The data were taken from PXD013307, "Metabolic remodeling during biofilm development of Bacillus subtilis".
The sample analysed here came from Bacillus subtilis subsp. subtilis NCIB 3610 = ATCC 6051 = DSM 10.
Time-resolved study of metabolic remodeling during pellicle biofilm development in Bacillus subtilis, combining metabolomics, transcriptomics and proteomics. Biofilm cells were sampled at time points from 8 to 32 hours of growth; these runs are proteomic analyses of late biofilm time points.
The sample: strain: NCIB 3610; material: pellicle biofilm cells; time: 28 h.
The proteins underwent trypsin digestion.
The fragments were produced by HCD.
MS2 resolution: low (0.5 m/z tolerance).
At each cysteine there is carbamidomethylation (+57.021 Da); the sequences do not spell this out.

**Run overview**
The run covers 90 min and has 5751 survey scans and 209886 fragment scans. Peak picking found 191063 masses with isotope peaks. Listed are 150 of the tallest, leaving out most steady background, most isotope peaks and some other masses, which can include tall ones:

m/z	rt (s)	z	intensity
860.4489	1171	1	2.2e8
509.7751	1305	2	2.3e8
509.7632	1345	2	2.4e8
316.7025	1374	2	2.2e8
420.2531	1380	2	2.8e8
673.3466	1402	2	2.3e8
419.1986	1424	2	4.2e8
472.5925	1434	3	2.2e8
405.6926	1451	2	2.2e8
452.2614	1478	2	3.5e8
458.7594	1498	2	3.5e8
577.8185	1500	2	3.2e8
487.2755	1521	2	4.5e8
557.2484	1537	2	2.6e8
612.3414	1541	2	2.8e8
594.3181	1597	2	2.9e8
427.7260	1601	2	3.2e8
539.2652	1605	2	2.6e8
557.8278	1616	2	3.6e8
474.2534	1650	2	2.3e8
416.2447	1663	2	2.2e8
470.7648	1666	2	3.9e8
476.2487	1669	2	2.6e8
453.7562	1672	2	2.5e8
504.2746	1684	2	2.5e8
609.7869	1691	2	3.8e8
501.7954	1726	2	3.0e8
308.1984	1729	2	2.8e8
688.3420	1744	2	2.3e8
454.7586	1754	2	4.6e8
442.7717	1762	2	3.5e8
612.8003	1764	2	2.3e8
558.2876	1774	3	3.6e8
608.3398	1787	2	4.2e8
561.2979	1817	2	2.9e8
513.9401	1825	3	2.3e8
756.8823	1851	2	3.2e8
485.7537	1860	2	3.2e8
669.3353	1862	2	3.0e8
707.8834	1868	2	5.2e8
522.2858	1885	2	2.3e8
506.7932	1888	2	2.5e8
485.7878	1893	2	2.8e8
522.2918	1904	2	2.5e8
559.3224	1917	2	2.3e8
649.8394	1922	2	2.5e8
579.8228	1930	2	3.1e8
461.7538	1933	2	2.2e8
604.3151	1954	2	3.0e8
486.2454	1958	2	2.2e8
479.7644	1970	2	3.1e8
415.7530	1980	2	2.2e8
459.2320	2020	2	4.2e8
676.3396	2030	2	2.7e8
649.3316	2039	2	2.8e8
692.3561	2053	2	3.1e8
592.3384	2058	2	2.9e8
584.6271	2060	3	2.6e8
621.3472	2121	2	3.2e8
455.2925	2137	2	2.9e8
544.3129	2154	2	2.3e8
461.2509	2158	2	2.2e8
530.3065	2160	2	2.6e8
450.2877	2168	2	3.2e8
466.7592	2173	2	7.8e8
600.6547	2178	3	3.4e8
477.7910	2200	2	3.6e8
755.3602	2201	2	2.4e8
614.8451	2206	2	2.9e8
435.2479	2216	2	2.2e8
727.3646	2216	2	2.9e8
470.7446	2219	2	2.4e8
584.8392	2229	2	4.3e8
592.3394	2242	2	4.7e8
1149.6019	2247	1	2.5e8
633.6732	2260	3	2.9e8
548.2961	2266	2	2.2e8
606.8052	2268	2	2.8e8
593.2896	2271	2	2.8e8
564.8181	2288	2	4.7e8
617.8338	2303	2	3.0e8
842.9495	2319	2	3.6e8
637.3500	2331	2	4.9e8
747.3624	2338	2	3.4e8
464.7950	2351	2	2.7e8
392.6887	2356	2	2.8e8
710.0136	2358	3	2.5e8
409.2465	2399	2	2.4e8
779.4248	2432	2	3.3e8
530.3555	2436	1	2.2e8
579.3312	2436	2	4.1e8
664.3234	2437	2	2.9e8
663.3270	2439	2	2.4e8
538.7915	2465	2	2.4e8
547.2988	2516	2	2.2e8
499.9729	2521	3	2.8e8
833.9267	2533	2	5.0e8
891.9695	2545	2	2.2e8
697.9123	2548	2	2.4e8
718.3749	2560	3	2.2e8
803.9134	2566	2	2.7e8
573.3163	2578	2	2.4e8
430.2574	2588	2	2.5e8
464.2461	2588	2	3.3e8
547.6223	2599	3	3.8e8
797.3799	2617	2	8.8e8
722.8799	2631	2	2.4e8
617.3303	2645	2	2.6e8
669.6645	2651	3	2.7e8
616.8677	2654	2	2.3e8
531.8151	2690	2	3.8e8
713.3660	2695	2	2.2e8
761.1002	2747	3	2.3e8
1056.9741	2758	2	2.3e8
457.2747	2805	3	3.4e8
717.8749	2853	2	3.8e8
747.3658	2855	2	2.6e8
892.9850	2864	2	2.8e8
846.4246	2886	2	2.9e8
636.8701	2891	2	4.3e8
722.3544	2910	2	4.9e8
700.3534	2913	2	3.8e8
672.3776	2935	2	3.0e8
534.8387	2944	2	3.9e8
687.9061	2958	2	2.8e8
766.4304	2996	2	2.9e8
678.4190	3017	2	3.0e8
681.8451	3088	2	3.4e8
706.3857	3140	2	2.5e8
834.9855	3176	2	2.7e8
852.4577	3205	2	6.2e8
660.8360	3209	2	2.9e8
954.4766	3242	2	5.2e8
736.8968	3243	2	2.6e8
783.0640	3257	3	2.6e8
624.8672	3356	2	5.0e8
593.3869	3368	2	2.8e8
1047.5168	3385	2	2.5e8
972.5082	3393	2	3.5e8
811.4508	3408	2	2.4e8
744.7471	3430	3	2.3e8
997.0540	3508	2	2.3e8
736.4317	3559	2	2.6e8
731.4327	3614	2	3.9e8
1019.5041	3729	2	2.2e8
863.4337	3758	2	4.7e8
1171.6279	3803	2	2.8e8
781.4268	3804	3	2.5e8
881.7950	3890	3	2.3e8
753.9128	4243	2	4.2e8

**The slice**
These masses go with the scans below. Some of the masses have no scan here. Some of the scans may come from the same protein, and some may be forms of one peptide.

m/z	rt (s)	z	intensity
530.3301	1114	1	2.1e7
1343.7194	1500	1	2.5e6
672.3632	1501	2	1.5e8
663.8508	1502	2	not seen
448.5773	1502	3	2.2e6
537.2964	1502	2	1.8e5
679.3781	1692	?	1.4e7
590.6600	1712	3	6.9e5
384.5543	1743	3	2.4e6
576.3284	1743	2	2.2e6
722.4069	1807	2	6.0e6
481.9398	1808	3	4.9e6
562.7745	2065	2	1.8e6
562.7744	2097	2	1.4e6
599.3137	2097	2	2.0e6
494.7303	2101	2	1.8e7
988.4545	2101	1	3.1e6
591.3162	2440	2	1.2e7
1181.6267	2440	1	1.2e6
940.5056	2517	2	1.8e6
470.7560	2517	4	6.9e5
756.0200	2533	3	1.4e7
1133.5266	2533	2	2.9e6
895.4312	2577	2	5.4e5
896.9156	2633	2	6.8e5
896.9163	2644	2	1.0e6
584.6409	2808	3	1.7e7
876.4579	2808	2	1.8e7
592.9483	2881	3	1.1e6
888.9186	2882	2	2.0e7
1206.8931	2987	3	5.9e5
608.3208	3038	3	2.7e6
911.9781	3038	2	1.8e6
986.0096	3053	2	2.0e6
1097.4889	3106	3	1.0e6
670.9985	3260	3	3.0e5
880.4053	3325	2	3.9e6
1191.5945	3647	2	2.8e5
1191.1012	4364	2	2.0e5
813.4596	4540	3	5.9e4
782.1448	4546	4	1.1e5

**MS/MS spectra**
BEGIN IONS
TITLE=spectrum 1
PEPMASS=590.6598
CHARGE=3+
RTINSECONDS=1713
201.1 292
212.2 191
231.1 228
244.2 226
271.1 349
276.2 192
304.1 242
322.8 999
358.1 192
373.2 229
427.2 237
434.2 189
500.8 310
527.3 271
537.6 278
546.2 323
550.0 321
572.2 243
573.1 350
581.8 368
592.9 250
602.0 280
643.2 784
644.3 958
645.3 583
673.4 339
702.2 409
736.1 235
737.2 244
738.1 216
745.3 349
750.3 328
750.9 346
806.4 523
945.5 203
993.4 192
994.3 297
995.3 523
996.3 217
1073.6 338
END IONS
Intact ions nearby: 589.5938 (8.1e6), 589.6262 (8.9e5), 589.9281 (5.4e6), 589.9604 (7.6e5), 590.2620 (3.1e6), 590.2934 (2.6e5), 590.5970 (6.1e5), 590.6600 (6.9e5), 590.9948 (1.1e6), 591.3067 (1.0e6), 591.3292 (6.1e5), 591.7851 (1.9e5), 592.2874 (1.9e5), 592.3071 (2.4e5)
Possible identities: {"VGNPTVEGATVTAK[Butyryl]VEK": "80%"}
Fragment ions:
ion	m/z
y4	573.1
y5 +A	644.3
y5++	322.8
y6 +T	745.3
y6++	373.2
y8 +TV	945.5
y10 +GA	1073.6
y10++	537.6
y11++ +E	602.0
y13++ +TV	702.2
y14++ +P	750.9
y14+++	500.8
b3 +VGN	271.1
y3-NH3	358.1
y11-H2O++	592.9
b8-NH3	737.2

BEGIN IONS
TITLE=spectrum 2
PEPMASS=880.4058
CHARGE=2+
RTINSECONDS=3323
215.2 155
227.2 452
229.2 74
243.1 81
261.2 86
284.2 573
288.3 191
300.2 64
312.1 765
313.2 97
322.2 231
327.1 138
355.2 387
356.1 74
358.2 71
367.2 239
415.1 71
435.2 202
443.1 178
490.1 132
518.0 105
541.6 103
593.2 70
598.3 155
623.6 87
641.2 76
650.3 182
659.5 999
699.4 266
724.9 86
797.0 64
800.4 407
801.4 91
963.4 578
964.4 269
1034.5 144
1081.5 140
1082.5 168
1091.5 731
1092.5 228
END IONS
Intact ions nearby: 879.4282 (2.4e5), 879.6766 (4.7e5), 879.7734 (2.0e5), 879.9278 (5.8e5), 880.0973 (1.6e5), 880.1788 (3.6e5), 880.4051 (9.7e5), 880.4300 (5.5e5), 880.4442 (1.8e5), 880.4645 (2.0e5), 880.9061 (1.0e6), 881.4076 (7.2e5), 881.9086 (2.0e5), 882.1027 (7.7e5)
Possible identities: {"[Gln->pyro-Glu]-QAEMPEGAYTTYLFR": "99%"}
Fragment ions:
ion	m/z
y2 +FR	322.2
y3 +L	435.2
y4 +Y	598.3
y5 +T	699.4
y6 +T	800.4
y7 +Y	963.4
y8 +A	1034.5
y8++	518.0
y9 +G	1091.5
y11++ +PE	659.5
y12++ +M	724.9
b3 +[Gln->pyro-Glu]-QAE	312.1
b4 +M	443.1
y11-H2O++	650.3
a3	284.2
a4	415.1
a6	641.2
y6 13C	801.4
y7 13C	964.4
y9 13C	1092.5

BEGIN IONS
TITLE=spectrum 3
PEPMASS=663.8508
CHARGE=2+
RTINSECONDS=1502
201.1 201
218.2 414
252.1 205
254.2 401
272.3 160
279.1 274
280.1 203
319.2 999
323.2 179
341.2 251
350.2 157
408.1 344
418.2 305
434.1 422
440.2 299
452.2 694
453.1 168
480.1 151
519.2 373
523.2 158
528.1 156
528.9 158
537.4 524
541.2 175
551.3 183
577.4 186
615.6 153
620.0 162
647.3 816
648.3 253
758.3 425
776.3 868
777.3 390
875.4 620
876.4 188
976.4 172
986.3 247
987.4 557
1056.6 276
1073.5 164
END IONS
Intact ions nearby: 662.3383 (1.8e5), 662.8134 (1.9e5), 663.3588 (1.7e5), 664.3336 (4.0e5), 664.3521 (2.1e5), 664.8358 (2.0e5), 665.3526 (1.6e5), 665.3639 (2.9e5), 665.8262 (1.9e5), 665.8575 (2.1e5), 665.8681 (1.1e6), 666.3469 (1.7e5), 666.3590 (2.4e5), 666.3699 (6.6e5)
Possible identities: {"VGN[Ammonia-loss]PTVEGATVTAK": "70%"}
Fragment ions:
ion	m/z
y2 +AK	218.2
y3 +T	319.2
y4 +V	418.2
y5 +T	519.2
y7 +GA	647.3
y8 +E	776.3
y9 +V	875.4
y10 +T	976.4
y11 +P	1073.5
y11++	537.4
b3 +VGN[Ammonia-loss]	254.2
b5 +PT	452.2
b6 +V	551.3
y2-NH3	201.1
y11-NH3	1056.6
b5-H2O	434.1
a4	323.2
a6	523.2
b5 13C	453.1
y7 13C	648.3
y8 13C	777.3
y9 13C	876.4

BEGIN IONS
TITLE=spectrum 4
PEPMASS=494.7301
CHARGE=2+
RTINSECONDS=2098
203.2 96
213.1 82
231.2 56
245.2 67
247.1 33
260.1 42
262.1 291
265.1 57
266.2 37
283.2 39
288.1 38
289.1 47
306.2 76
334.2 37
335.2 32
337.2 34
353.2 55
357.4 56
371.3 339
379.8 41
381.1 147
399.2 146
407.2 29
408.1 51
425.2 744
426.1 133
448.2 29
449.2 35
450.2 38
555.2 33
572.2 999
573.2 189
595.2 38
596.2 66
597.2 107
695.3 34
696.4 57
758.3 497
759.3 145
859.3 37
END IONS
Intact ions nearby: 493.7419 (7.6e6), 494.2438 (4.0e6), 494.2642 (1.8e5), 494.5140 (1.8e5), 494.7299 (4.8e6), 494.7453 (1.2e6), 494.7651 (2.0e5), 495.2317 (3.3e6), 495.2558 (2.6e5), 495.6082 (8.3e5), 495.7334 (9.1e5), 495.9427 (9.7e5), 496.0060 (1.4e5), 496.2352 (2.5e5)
Possible identities: {"ETWFYSR": "99%"}
Fragment ions:
ion	m/z
y2 +SR	262.1
y3 +Y	425.2
y4 +F	572.2
y5 +W	758.3
y5++	379.8
b2 +ET	231.2
y2-NH3	245.2
y3-H2O	407.2
y3-NH3	408.1
y4-NH3	555.2
b2-H2O	213.1
b3-H2O	399.2
a2	203.2
y3 13C	426.1
y4 13C	573.2
y5 13C	759.3

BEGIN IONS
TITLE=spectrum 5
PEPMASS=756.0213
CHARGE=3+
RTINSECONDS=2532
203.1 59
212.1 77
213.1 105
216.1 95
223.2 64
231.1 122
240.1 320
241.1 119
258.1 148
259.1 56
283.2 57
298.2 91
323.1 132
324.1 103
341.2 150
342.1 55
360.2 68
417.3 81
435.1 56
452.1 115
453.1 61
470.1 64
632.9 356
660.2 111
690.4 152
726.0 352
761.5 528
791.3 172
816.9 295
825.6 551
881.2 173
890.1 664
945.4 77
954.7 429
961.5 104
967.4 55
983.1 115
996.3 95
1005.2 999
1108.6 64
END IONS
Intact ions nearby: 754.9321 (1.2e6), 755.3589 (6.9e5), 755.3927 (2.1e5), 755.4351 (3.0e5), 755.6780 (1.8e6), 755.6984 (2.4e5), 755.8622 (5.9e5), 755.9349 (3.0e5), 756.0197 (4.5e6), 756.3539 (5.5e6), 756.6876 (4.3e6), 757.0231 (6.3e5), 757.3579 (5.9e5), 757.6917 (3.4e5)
Possible identities: {"EQTEEQAADRFGIMNELER": "99%"}
Fragment ions:
ion	m/z
y3 +LER	417.3
y5 +NE	660.2
y6 +M	791.3
y8 +GI	961.5
y9 +F	1108.6
y10++ +R	632.9
y11++ +D	690.4
y12++ +A	726.0
y13++ +A	761.5
y14++ +Q	825.6
y15++ +E	890.1
y16++ +E	954.7
y17++ +T	1005.2
b2 +EQ	258.1
y16-H2O++	945.4
b2-H2O	240.1
b3-H2O	341.2
b4-H2O	470.1

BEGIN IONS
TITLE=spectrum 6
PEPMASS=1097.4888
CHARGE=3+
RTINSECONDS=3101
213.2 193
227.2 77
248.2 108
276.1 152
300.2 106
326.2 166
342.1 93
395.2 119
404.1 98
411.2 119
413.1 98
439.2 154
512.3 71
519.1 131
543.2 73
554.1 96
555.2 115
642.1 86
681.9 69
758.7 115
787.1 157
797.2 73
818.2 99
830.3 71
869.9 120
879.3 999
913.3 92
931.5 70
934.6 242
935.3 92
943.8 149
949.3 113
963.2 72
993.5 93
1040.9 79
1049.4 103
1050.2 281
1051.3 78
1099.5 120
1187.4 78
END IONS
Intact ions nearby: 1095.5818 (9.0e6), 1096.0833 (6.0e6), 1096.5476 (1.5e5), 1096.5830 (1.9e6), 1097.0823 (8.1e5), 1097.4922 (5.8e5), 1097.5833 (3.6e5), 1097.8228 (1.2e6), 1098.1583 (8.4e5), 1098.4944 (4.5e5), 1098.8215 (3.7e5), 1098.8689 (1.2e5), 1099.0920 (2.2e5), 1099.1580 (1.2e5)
Possible identities: {"YDCDQDALLVLVEPSGPACHTGSYSCFTK": "65%", "YDCDQDALIVLVEPSGPACHTGSYSCFTK": "30%"}
The sequence fits with Ile and with Leu.
Fragment ions for the leading candidate:
ion	m/z
y2 +TK	248.2
y3 +F	395.2
y4 +C	555.2
y5 +S	642.1
y8 +GSY	949.3
y10 +HT	1187.4
y14++	787.1
y15++ +S	830.3
y17++ +EP	943.8
y19++ +LV	1049.4
y20++ +V	1099.5
y25+++	913.3
b3 +YDC	439.2
b4 +D	554.1
b6 +QD	797.2
y8-H2O	931.5
y16-H2O++	869.9
y17-H2O++	934.6
a3	411.2
y16++ or b16-H2O++	879.3

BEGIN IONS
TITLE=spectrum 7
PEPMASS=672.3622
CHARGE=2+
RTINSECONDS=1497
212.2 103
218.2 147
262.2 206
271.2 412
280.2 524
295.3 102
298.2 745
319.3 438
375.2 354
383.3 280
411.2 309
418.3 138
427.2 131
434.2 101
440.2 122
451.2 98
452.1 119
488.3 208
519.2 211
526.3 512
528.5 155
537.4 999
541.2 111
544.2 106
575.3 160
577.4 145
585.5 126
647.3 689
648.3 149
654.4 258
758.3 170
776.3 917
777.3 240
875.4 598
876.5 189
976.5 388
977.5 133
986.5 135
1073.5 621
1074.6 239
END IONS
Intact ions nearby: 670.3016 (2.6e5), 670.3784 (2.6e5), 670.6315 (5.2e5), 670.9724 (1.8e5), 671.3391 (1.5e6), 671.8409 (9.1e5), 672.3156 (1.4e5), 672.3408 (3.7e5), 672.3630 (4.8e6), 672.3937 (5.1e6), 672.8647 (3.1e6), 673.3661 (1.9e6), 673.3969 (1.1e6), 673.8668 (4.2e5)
Possible identities: {"VGNPTVEGATVTAK": "99%"}
Fragment ions:
ion	m/z
y2 +AK	218.2
y3 +T	319.3
y4 +V	418.3
y5 +T	519.2
y7 +GA	647.3
y8 +E	776.3
y9 +V	875.4
y10 +T	976.5
y11 +P	1073.5
y11++	537.4
b3 +VGN	271.2
y8-H2O	758.3
b5-H2O	451.2
b5-NH3	452.1
y7 13C	648.3
y8 13C	777.3
y9 13C	876.5
y10 13C	977.5
y11 13C	1074.6

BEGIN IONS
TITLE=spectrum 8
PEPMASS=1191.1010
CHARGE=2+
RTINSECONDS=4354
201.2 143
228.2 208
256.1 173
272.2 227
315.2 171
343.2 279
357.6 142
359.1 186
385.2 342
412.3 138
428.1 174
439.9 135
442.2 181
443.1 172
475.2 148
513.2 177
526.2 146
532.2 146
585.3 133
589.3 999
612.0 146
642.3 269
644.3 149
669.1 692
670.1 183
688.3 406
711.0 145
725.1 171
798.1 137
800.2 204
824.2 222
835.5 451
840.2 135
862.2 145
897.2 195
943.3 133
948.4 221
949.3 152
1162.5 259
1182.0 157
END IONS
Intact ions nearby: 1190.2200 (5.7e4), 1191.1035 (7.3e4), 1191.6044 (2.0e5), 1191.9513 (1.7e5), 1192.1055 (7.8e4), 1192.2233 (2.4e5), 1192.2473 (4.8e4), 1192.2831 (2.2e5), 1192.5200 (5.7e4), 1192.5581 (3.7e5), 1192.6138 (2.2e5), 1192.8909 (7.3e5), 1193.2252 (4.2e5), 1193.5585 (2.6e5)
Possible identities: {"LAAEAGETVTFEDVLFVGGDNVK": "99%"}
Fragment ions:
ion	m/z
y4	475.2
y5 +G	532.2
y6 +G	589.3
y7 +V	688.3
y8 +F	835.5
y9 +L	948.4
y11 +DV	1162.5
b3 +LAA	256.1
b4 +E	385.2
b6 +AG	513.2
b7 +E	642.3
b10 +TVT	943.3
y3-NH3	343.2
y13-H2O++	711.0
a3 or y2-H2O	228.2
prec-H2O++	1182.0
y9 13C	949.3

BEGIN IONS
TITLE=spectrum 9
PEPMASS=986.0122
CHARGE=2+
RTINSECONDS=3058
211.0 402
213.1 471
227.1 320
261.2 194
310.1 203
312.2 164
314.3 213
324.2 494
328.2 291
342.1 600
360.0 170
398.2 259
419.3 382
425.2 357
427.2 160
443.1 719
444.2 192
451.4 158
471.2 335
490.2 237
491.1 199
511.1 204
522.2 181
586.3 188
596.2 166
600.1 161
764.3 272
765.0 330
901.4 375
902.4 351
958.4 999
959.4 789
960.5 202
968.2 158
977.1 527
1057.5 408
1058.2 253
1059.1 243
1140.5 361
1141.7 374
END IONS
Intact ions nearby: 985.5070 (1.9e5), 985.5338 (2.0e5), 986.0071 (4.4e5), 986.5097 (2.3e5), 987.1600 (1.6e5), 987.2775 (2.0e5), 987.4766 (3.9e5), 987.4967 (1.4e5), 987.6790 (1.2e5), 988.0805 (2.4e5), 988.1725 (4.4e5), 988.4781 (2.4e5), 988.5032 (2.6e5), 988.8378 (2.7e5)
Possible identities: unidentified

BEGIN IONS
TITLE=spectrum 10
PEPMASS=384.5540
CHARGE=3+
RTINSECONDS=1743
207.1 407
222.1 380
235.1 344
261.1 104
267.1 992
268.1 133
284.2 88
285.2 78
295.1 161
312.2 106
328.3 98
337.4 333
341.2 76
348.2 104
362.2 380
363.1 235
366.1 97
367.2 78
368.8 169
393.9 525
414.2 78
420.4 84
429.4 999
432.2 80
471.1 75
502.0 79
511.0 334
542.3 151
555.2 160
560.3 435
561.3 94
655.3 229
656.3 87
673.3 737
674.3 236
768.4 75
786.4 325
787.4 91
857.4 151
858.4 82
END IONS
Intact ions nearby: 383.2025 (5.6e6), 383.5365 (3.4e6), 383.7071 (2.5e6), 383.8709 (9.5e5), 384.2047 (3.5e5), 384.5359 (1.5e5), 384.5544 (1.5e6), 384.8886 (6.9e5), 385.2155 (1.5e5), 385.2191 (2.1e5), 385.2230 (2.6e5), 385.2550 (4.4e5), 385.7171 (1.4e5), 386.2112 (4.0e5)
Possible identities: {"MYAIIK[Butyryl]TGGK": "55%"}
Fragment ions:
ion	m/z
y3 +GGK	261.1
y4 +T	362.2
y5 +K[Butyryl]	560.3
y6 +I	673.3
y6++	337.4
y7 +I	786.4
y7++	393.9
y8 +A	857.4
y8++	429.4
y9++ +Y	511.0
b2 +MY	295.1
b3 +A	366.1
y5-H2O	542.3
y6-H2O	655.3
y6-H2O++	328.3
y7-H2O	768.4
y8-H2O++	420.4
a2	267.1
y5 13C	561.3
y6-H2O 13C	656.3
y6 13C	674.3
y7 13C	787.4
y8 13C	858.4

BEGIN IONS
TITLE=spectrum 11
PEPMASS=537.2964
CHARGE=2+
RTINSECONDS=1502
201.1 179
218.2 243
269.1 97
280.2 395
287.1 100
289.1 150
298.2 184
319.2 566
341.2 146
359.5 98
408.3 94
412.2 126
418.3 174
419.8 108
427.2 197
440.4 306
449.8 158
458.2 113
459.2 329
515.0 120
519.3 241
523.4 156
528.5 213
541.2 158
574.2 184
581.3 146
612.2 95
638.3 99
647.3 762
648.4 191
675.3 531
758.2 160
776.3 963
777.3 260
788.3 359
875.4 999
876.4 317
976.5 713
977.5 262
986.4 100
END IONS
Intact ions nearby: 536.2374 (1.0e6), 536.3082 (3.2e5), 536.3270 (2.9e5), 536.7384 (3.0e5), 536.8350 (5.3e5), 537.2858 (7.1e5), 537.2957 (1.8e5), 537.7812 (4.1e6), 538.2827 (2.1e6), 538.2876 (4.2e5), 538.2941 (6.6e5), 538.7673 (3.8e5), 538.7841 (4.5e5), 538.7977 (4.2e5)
Compared with scan 7, the neutral mass is about 270.13 Da lighter. The peaks in common include that scan's y2, y3, y4, y5, y7, y8, y9 and y10.
Possible identities: {"PTVEGATVTAK": "99%"}
Fragment ions:
ion	m/z
y2 +AK	218.2
y3 +T	319.2
y4 +V	418.3
y5 +T	519.3
y7 +GA	647.3
y8 +E	776.3
y9 +V	875.4
y10 +T	976.5
b3 +PTV	298.2
b4 +E	427.2
y2-NH3	201.1
b3-H2O	280.2
b7-H2O	638.3
prec-H2O++	528.5
y7 13C	648.4
y8 13C	777.3
y9 13C	876.4
y10 13C	977.5

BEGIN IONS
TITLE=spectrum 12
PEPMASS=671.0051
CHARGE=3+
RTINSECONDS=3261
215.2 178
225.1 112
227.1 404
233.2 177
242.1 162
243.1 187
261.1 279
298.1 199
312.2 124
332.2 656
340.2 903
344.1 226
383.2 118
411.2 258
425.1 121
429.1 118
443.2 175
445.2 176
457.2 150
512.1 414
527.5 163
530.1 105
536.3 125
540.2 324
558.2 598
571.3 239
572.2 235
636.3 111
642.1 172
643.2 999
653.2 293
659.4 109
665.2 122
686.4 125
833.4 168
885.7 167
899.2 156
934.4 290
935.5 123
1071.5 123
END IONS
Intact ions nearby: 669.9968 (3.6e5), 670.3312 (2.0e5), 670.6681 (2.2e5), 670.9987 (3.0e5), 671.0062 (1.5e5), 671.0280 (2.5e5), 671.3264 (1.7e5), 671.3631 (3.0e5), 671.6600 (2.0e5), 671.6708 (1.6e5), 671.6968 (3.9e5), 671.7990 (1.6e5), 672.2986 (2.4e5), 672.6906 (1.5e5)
Possible identities: not identified

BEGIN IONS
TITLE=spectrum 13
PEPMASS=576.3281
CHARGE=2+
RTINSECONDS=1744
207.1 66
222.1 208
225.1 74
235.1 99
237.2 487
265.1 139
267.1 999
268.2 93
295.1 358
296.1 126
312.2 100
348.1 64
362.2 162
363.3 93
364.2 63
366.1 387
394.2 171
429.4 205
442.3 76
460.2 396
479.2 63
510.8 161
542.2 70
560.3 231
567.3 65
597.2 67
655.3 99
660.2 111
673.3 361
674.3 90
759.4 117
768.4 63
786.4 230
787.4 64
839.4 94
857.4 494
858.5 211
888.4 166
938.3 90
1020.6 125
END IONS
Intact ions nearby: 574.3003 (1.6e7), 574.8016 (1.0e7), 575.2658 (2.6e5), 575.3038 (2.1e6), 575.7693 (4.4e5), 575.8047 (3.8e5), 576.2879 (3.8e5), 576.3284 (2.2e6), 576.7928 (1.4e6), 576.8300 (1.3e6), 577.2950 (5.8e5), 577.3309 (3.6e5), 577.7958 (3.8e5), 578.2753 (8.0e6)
Possible identities: {"MYAIIK[Butyryl]TGGK": "85%"}
Fragment ions:
ion	m/z
y4	362.2
y5 +K[Butyryl]	560.3
y6 +I	673.3
y7 +I	786.4
y8 +A	857.4
y8++	429.4
y9 +Y	1020.6
y9++	510.8
b2 +MY	295.1
b3 +A	366.1
b4 +I	479.2
y5-H2O	542.2
y6-H2O	655.3
y7-H2O	768.4
b3-H2O	348.1
a2	267.1
prec-H2O++	567.3
y6 13C	674.3
y7 13C	787.4
y8 13C	858.5

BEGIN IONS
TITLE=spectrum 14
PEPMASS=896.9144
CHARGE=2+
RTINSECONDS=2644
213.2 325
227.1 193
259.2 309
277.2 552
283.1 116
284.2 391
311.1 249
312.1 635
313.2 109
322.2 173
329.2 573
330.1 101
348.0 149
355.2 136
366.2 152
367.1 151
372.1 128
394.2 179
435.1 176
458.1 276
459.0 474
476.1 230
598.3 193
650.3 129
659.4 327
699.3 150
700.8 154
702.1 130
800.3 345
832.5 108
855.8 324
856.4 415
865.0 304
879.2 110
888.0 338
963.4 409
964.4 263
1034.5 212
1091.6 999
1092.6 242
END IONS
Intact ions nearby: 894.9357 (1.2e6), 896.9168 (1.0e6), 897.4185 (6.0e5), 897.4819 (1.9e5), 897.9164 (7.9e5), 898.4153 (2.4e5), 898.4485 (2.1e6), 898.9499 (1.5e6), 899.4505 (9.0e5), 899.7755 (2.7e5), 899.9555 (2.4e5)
Against scan 2, this peptide measures about 33.02 Da heavier. Shared peaks include scan 2's y3, y4, y5, y6, y7, y8, y9 and y11++. Moved by the same mass: that scan's b4 to 476.1.
Possible identities: {"QAEM[Oxidation]PEGAYTTYLFR": "99%"}
Fragment ions:
ion	m/z
y2 +FR	322.2
y3 +L	435.1
y4 +Y	598.3
y5 +T	699.3
y6 +T	800.3
y7 +Y	963.4
y8 +A	1034.5
y9 +G	1091.6
y11++ +PE	659.4
b3 +QAE	329.2
b4 +M[Oxidation]	476.1
b6 +PE	702.1
y11-H2O++	650.3
b3-H2O	311.1
b3-NH3	312.1
b4-H2O	458.1
b4-NH3	459.0
prec-H2O++	888.0
y7 13C	964.4
y9 13C	1092.6

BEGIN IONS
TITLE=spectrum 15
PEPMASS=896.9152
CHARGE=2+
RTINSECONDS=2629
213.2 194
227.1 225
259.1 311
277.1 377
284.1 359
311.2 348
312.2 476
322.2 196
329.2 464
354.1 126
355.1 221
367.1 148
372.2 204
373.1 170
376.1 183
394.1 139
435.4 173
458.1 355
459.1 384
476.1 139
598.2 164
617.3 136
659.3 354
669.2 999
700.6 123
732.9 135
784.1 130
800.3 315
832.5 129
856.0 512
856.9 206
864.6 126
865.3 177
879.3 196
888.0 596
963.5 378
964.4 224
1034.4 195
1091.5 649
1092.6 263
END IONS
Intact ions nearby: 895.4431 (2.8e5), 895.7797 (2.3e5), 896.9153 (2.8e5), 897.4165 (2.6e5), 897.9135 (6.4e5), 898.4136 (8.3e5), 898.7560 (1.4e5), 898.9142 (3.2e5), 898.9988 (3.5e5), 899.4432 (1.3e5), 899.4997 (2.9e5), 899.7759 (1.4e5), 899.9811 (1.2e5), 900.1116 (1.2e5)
Same precursor as scan 14 and at about the same time. The peaks in common include scan 14's y2, y3, y4, y6, y7, y8, y9 and y11++.
Possible identities: {"QAEM[Oxidation]PEGAYTTYLFR": "99%"}
Fragment ions:
ion	m/z
y2 +FR	322.2
y3 +L	435.4
y4 +Y	598.2
y6 +TT	800.3
y7 +Y	963.5
y8 +A	1034.4
y9 +G	1091.5
y11++ +PE	659.3
y12++ +M[Oxidation]	732.9
b3 +QAE	329.2
b4 +M[Oxidation]	476.1
b3-H2O	311.2
b3-NH3	312.2
b4-H2O	458.1
b4-NH3	459.1
prec-H2O++	888.0
y7 13C	964.4
y9 13C	1092.6

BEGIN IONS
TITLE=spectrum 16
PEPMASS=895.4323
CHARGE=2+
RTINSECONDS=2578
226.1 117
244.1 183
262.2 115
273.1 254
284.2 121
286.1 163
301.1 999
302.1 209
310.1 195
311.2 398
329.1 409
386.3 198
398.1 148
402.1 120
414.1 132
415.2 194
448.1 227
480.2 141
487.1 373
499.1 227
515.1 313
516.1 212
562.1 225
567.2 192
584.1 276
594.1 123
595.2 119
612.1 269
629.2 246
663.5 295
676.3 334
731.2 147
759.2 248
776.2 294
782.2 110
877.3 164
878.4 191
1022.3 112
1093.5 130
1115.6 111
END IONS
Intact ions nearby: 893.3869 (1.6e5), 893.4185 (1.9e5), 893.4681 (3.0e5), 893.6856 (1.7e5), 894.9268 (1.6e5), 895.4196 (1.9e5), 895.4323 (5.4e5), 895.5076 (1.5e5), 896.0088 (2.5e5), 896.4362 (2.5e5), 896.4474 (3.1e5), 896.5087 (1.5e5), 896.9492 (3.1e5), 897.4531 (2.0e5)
Possible identities: no reliable match

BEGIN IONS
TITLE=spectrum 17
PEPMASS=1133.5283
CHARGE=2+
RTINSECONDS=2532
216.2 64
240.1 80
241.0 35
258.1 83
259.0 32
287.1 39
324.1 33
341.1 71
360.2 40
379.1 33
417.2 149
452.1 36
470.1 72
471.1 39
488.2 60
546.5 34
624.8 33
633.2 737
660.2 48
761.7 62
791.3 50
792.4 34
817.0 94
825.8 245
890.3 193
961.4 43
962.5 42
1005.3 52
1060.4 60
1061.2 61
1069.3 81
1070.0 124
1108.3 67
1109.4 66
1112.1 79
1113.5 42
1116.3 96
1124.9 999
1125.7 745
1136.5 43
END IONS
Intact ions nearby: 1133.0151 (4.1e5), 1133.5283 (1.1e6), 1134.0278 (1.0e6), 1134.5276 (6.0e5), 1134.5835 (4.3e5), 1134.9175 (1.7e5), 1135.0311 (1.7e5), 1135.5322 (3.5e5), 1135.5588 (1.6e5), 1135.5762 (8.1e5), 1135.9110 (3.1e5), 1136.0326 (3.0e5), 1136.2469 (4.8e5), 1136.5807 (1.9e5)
The same neutral mass as scan 5, in a different charge state and at about the same time. Shared peaks include scan 5's b2, y3, y5, y6, y8, y10++, y14++ and y15++.
Possible identities: {"EQTEEQAADRFGIMNELER": "99%"}
Fragment ions:
ion	m/z
y3 +LER	417.2
y5 +NE	660.2
y6 +M	791.3
y8 +GI	961.4
y10++ +RF	633.2
y14++	825.8
y15++ +E	890.3
y18++ +QTE	1069.3
b2 +EQ	258.1
b4 +TE	488.2
y2-NH3	287.1
b2-H2O	240.1
b3-H2O	341.1
b4-H2O	470.1
prec-H2O++	1124.9

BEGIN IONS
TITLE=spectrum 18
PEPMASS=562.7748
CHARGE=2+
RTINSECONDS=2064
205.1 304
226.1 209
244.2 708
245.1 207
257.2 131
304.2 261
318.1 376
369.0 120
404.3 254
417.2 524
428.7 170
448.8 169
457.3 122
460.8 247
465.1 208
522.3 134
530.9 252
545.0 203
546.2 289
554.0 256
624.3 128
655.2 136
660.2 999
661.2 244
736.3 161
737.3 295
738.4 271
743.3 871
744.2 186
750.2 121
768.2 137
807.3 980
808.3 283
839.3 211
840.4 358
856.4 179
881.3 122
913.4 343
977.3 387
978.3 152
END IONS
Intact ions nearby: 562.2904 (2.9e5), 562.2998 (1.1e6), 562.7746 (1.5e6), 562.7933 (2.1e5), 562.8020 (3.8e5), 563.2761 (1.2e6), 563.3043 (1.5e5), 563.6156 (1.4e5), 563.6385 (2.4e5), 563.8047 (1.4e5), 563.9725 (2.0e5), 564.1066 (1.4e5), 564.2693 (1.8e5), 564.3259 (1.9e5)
Possible identities: {"FGIM[Oxidation]NELER": "99%"}
Fragment ions:
ion	m/z
y2 +ER	304.2
y3 +L	417.2
y4 +E	546.2
y5 +N	660.2
y6 +M[Oxidation]	807.3
y6++	404.3
y7++ +I	460.8
y8 +G	977.3
b2 +FG	205.1
b3 +I	318.1
b4 +M[Oxidation]	465.1
y5 13C	661.2
y6 13C	808.3
y8 13C	978.3

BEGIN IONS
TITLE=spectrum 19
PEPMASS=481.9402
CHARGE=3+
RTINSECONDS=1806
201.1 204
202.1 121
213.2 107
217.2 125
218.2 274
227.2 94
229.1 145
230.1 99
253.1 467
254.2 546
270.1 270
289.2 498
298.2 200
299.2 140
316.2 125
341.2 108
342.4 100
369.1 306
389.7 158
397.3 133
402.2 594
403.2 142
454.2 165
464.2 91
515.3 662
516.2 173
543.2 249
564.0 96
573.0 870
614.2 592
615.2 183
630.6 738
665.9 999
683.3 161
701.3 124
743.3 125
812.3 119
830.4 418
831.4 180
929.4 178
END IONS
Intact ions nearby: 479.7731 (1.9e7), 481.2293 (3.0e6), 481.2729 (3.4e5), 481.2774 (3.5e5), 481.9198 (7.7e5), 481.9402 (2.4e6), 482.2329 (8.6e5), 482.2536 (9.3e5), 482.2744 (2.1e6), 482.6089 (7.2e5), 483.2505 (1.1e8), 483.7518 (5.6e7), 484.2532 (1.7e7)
Possible identities: {"KVGEEASEVIIAAK": "99%"}
Fragment ions:
ion	m/z
y2 +AK	218.2
y3 +A	289.2
y4 +I	402.2
y5 +I	515.3
y7 +EV	743.3
b5	543.2
b7 +AS	701.3
b9 +EV	929.4
y2-NH3	201.1
b7-H2O	683.3
b8-H2O or y8-H2O	812.3
y8 or b8	830.4
y4 13C	403.2
y5 13C	516.2

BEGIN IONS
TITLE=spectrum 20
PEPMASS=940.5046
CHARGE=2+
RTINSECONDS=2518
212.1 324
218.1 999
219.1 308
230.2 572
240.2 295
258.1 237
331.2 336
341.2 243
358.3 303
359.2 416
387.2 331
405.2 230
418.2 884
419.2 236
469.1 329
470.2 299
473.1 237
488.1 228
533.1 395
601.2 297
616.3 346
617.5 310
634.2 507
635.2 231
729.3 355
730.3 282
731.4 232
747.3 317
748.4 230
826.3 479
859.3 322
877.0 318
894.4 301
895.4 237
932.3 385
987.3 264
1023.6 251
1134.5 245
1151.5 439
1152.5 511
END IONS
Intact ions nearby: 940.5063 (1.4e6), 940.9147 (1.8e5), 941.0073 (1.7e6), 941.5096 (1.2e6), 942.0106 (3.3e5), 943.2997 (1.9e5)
Possible identities: {"KTKEEIEQFLTDSLAK": "99%"}
Fragment ions:
ion	m/z
y2 +AK	218.1
y3 +L	331.2
y4 +S	418.2
y5 +D	533.1
y6 +T	634.2
y7 +L	747.3
y8 +F	894.4
y10 +EQ	1151.5
y14++	826.3
b2 +KT	230.2
b3 +K	358.3
b5 +EE	616.3
b6 +I	729.3
y10-NH3	1134.5
b2-H2O	212.1
b3-NH3	341.2
b4-H2O	469.1
prec-NH3++	932.3
y4 13C	419.2
y6 13C	635.2

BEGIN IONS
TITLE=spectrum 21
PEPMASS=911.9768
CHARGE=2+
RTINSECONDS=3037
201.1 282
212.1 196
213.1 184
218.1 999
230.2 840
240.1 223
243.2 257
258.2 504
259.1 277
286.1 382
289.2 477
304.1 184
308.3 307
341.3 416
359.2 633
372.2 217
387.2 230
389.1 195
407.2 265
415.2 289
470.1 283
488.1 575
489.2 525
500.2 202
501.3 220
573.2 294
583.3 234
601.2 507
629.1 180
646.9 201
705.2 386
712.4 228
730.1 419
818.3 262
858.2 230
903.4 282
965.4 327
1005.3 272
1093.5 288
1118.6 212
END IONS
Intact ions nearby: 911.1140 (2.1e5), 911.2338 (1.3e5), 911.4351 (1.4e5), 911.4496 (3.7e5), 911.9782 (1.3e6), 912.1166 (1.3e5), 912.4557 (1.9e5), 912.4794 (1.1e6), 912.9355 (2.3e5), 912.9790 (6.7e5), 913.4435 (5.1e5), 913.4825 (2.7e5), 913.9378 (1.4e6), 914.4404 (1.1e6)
Possible identities: {"TKEEIEQFLTDSLAKA": "99%"}
Fragment ions:
ion	m/z
y2 +KA	218.1
y3 +A	289.2
y7	705.2
y8 +L	818.3
y9 +F	965.4
y10 +Q	1093.5
b2 +TK	230.2
b3 +E	359.2
b4 +E	488.1
b5 +I	601.2
b6 +E	730.1
b7 +Q	858.2
b8 +F	1005.3
b9 +L	1118.6
y2-NH3	201.1
b2-H2O	212.1
b4-H2O	470.1
b5-H2O	583.3
b6-H2O	712.4
a5	573.2

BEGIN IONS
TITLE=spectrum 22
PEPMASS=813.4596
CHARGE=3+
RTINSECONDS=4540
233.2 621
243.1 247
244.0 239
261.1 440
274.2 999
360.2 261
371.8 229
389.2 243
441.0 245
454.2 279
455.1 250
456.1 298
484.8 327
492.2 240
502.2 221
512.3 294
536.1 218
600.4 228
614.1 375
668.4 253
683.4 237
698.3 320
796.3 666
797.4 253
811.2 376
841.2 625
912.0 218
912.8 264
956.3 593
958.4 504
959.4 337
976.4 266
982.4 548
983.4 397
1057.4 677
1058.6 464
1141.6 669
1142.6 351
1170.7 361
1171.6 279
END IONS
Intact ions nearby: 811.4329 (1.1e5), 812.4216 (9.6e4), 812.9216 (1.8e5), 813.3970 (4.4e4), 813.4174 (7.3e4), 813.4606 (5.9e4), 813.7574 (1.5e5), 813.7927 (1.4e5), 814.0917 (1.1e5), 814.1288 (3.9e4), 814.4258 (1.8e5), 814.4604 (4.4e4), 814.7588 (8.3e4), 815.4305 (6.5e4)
Possible identities: no peptide assigned

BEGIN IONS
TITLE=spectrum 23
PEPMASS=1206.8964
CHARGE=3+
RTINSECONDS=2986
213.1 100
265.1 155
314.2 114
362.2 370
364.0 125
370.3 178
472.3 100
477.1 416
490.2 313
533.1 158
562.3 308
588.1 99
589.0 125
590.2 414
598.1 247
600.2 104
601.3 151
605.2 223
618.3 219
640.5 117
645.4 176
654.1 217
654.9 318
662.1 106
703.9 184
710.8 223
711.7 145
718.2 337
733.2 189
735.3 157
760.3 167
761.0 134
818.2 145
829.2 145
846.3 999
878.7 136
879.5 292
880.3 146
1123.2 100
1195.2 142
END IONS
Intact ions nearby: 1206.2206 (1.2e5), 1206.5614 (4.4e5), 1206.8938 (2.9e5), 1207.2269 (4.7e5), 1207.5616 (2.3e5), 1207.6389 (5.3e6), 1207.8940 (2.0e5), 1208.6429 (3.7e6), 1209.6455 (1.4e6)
Possible identities: {"GIRYDCDQDALLVLVEPSGPACHTGSYSCFTK picked at isotope +2": "45%", "GIRYDCDQDALIVLVEPSGPACHTGSYSCFTK picked at isotope +2": "45%"}
The sequence fits with Ile and with Leu.
Fragment ions for the leading candidate:
ion	m/z
y16++	878.7
y20+++	733.2
b4	490.2
b5 +D	605.2
b9++	562.3
b11++ +AL	654.1
b12++ +L	710.8
b13++ +V	760.3
b4-H2O	472.3
b5-NH3	588.1

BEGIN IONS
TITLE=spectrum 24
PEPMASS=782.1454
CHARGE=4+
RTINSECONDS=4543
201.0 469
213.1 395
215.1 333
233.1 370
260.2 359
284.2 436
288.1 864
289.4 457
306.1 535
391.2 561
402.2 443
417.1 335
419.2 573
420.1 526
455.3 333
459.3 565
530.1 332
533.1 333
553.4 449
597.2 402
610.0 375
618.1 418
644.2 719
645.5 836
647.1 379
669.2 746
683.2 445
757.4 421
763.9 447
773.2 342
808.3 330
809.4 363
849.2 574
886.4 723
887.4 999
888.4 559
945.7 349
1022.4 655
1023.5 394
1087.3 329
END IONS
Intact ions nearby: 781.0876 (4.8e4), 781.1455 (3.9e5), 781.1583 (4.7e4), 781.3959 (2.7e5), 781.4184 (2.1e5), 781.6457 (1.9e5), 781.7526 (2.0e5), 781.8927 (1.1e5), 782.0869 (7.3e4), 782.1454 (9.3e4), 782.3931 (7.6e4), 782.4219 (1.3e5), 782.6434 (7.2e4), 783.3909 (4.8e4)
Possible identities: unidentified

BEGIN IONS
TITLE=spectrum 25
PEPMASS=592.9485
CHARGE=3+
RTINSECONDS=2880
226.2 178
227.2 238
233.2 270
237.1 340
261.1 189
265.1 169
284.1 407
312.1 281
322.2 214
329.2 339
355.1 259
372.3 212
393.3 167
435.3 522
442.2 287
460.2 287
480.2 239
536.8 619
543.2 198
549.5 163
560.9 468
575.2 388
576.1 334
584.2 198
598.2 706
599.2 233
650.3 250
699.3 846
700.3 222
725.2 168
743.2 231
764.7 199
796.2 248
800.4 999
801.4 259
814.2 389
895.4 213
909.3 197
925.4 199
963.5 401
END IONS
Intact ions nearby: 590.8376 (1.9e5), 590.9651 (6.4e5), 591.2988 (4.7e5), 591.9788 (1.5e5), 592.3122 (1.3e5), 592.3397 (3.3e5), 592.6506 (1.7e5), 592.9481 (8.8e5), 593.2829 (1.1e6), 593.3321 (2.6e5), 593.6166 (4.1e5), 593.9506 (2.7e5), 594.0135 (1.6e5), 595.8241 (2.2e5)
Compared with scan 14, this peptide measures about 15.99 Da lighter. The peaks in common include that scan's b3, y2, y3, y4, y5, y6 and y7. Shifted by that mass: that scan's b4 to 460.2.
Possible identities: {"QAEMPEGAYTTYLFR": "99%"}
Fragment ions:
ion	m/z
y2 +FR	322.2
y3 +L	435.3
y4 +Y	598.2
y5 +T	699.3
y6 +T	800.4
y7 +Y	963.5
b3 +QAE	329.2
b4 +M	460.2
b7 +PEG	743.2
b7++	372.3
b8 +A	814.2
y11-H2O++	650.3
b3-NH3	312.1
b4-H2O	442.2
b8-H2O	796.2
b9-H2O++	480.2
y12++ or b7-H2O	725.2
y4 13C	599.2
y5 13C	700.3
y6 13C	801.4

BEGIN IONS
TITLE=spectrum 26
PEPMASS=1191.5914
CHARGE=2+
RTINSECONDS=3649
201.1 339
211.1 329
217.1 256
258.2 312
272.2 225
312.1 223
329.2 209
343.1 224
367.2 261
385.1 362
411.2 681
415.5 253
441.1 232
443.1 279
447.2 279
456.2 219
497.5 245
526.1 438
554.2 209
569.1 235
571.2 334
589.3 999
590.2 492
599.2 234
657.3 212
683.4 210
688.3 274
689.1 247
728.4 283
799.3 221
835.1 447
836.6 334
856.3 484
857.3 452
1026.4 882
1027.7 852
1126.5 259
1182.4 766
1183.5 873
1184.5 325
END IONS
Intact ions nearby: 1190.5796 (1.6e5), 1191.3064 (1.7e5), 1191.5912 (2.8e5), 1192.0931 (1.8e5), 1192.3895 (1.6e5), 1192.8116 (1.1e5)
Possible identities: {"VMDTPLAESAIAGVGIGAAMYGMR picked at isotope +1": "90%"}
Fragment ions:
ion	m/z
y4	526.1
y7 +AAM	799.3
y8 +G	856.3
y10 +GI	1026.4
b4	447.2
y5 or b6	657.3
b7 or y6	728.4

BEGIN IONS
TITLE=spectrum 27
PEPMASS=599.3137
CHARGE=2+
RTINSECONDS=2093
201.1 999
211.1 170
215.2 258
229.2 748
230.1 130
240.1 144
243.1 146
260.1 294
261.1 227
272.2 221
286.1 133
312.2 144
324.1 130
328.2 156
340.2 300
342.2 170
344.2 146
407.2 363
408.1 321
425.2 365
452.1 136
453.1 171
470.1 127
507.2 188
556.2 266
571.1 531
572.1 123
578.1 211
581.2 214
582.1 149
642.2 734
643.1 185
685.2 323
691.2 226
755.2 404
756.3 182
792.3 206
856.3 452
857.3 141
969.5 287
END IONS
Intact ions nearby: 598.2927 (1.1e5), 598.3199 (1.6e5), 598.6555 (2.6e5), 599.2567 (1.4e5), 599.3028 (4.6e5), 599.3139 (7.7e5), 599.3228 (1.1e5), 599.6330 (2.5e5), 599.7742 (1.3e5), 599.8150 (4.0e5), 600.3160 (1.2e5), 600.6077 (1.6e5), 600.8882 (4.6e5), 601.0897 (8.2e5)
Possible identities: {"EVLTLAYM[Oxidation]NK": "99%"}
Fragment ions:
ion	m/z
y2 +NK	261.1
y3 +M[Oxidation]	408.1
y4 +Y	571.1
y5 +A	642.2
y6 +L	755.2
y7 +T	856.3
y8 +L	969.5
b2 +EV	229.2
b3 +L	342.2
b5 +TL	556.2
y2-H2O	243.1
b2-H2O	211.1
b3-H2O	324.1
b4-H2O	425.2
a2	201.1
y4 13C	572.1
y5 13C	643.1
y6 13C	756.3
y7 13C	857.3

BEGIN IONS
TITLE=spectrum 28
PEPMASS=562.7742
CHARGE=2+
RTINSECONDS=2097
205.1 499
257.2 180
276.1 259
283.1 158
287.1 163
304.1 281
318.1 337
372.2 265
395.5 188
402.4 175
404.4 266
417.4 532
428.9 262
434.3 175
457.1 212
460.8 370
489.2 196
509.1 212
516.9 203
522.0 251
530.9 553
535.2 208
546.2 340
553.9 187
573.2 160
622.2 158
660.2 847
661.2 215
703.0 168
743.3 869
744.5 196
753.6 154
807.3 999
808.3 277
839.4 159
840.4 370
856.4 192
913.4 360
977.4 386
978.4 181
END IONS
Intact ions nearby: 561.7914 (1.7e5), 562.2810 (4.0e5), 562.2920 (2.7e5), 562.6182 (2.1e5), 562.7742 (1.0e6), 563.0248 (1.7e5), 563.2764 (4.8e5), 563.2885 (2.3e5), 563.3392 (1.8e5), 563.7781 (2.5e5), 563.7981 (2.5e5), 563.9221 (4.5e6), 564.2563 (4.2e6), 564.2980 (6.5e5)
The same precursor as scan 18. The peaks in common include scan 18's b3, y2, y4, y5, y6, y6++, y7++ and y8.
Possible identities: {"FGIM[Oxidation]NELER": "99%"}
Fragment ions:
ion	m/z
y2 +ER	304.1
y4 +EL	546.2
y5 +N	660.2
y6 +M[Oxidation]	807.3
y6++	404.4
y7++ +I	460.8
y8 +G	977.4
y8++	489.2
b2 +FG	205.1
b3 +I	318.1
y2-NH3	287.1
prec-H2O++	553.9
y5 13C	661.2
y6 13C	808.3
y8 13C	978.4

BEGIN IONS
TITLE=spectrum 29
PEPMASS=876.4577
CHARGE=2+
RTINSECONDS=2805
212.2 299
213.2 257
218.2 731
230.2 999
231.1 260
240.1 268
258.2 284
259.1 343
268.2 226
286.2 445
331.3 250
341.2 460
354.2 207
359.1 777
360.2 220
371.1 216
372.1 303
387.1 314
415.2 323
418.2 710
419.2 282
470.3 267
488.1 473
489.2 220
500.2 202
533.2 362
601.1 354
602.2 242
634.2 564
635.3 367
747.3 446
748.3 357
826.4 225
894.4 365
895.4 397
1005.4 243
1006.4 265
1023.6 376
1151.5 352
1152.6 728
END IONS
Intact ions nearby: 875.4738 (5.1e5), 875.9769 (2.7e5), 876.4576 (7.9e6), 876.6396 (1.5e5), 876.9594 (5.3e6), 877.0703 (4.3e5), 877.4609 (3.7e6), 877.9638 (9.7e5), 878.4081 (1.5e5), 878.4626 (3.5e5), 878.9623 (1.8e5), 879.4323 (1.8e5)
Relative to scan 21, the neutral mass is about 71.04 Da lighter. Recurring here: that scan's b2, b3, b4, b5 and b8. Moved by the same mass: that scan's y3 to 218.2 (y2 here), y7 to 634.2 (y6 here), y8 to 747.3 (y7 here), y9 to 894.4 (y8 here).
Possible identities: {"TKEEIEQFLTDSLAK": "99%"}
Fragment ions:
ion	m/z
y2 +AK	218.2
y4 +SL	418.2
y5 +D	533.2
y6 +T	634.2
y7 +L	747.3
y8 +F	894.4
y10 +EQ	1151.5
y14++	826.4
b2 +TK	230.2
b3 +E	359.1
b4 +E	488.1
b5 +I	601.1
b8 +EQF	1005.4
b2-H2O	212.2
y3 or a3	331.3
b3 13C	360.2
y4 13C	419.2

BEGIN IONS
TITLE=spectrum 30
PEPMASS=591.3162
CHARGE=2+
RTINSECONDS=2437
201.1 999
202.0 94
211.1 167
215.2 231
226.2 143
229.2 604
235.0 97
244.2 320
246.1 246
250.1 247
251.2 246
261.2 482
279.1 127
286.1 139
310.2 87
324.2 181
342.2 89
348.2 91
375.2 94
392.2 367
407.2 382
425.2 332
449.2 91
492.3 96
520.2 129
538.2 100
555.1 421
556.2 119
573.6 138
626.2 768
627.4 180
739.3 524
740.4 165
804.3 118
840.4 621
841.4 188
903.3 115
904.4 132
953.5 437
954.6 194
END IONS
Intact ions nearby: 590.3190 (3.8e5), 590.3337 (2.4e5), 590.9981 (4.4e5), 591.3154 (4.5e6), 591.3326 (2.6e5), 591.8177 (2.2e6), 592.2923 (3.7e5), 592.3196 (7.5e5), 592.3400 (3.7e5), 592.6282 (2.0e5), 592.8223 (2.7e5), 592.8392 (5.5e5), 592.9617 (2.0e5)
Relative to scan 27, this peptide measures about 16.00 Da lighter. The peaks in common include that scan's b2, b3 and y2. Shifted by that mass: scan 27's y3 to 392.2, y4 to 555.1, y5 to 626.2, y6 to 739.3, y7 to 840.4.
Possible identities: {"EVLTLAYMNK": "99%"}
Fragment ions:
ion	m/z
y2 +NK	261.2
y3 +M	392.2
y4 +Y	555.1
y5 +A	626.2
y6 +L	739.3
y7 +T	840.4
y8 +L	953.5
b2 +EV	229.2
b3 +L	342.2
y3-NH3	375.2
b2-H2O	211.1
b3-H2O	324.2
b4-H2O	425.2
b8-H2O	903.3
a2	201.1
b5-H2O or y4-NH3	538.2
y6 13C	740.4
y7 13C	841.4
y8 13C	954.6

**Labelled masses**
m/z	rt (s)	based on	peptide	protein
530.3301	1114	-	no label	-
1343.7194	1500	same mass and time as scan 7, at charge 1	VGNPTVEGATVTAK	rplU
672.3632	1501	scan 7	VGNPTVEGATVTAK	rplU
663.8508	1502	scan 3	VGN[Ammonia-loss]PTVEGATVTAK (uncertain)	rplU, if the peptide is right
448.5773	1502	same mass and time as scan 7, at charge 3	VGNPTVEGATVTAK	rplU
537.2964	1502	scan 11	PTVEGATVTAK	rplU
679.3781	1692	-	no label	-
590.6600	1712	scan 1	VGNPTVEGATVTAK[Butyryl]VEK (uncertain)	rplU, if the peptide is right
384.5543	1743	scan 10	MYAIIK[Butyryl]TGGK (uncertain)	rplU, if the peptide is right
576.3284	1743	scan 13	MYAIIK[Butyryl]TGGK	rplU
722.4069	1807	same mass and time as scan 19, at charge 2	KVGEEASEVIIAAK	hisI
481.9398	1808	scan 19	KVGEEASEVIIAAK	hisI
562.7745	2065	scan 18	FGIM[Oxidation]NELER	hisI
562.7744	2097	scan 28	FGIM[Oxidation]NELER	hisI
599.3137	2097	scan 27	EVLTLAYM[Oxidation]NK	hisI
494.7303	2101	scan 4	ETWFYSR	hisI
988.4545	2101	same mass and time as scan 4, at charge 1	ETWFYSR	hisI
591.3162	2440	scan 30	EVLTLAYMNK	hisI
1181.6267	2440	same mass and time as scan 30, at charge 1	EVLTLAYMNK	hisI
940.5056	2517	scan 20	KTKEEIEQFLTDSLAK	ytpP
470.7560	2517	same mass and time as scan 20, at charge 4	KTKEEIEQFLTDSLAK	ytpP
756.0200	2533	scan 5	EQTEEQAADRFGIMNELER	hisI
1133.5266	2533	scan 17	EQTEEQAADRFGIMNELER	hisI
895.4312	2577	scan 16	no label	-
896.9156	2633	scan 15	QAEM[Oxidation]PEGAYTTYLFR	hisI
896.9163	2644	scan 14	QAEM[Oxidation]PEGAYTTYLFR	hisI
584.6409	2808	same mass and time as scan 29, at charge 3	TKEEIEQFLTDSLAK	ytpP
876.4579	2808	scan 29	TKEEIEQFLTDSLAK	ytpP
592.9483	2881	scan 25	QAEMPEGAYTTYLFR	hisI
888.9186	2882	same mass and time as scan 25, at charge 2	QAEMPEGAYTTYLFR	hisI
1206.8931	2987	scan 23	GIRYDCDQDALLVLVEPSGPACHTGSYSCFTK picked at isotope +2 (I or L uncertain)	hisI
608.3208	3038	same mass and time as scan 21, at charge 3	TKEEIEQFLTDSLAKA	ytpP
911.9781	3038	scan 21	TKEEIEQFLTDSLAKA	ytpP
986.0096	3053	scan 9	no label	-
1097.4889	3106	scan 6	YDCDQDALLVLVEPSGPACHTGSYSCFTK (I or L uncertain)	hisI
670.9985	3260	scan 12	no label	-
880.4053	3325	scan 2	[Gln->pyro-Glu]-QAEMPEGAYTTYLFR	hisI
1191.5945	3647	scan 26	VMDTPLAESAIAGVGIGAAMYGMR picked at isotope +1	-
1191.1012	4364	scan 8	LAAEAGETVTFEDVLFVGGDNVK	rplU
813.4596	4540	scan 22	no label	-
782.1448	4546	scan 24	no label	-

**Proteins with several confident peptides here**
- Scans 2, 4, 5, 6, 14, 15, 17, 18, 19, 23, 25, 27, 28 and 30: 8 peptides of Histidine biosynthesis bifunctional protein HisIE (hisI, O34912). These scans cover residues 26-35, 46-52, 72-122, 128-142 and 151-164 of its 209 residues.
- Scans 7, 8, 11 and 13: 4 peptides of Large ribosomal subunit protein bL21 (rplU, P26908). These scans cover residues 1-10 and 25-61 of its 102 residues. Scans 1, 3 and 10 may belong here too.
- Scans 20, 21 and 29: 3 peptides of Thioredoxin-like protein YtpP (ytpP, O34357). These scans cover residues 91-107 of its 107 residues.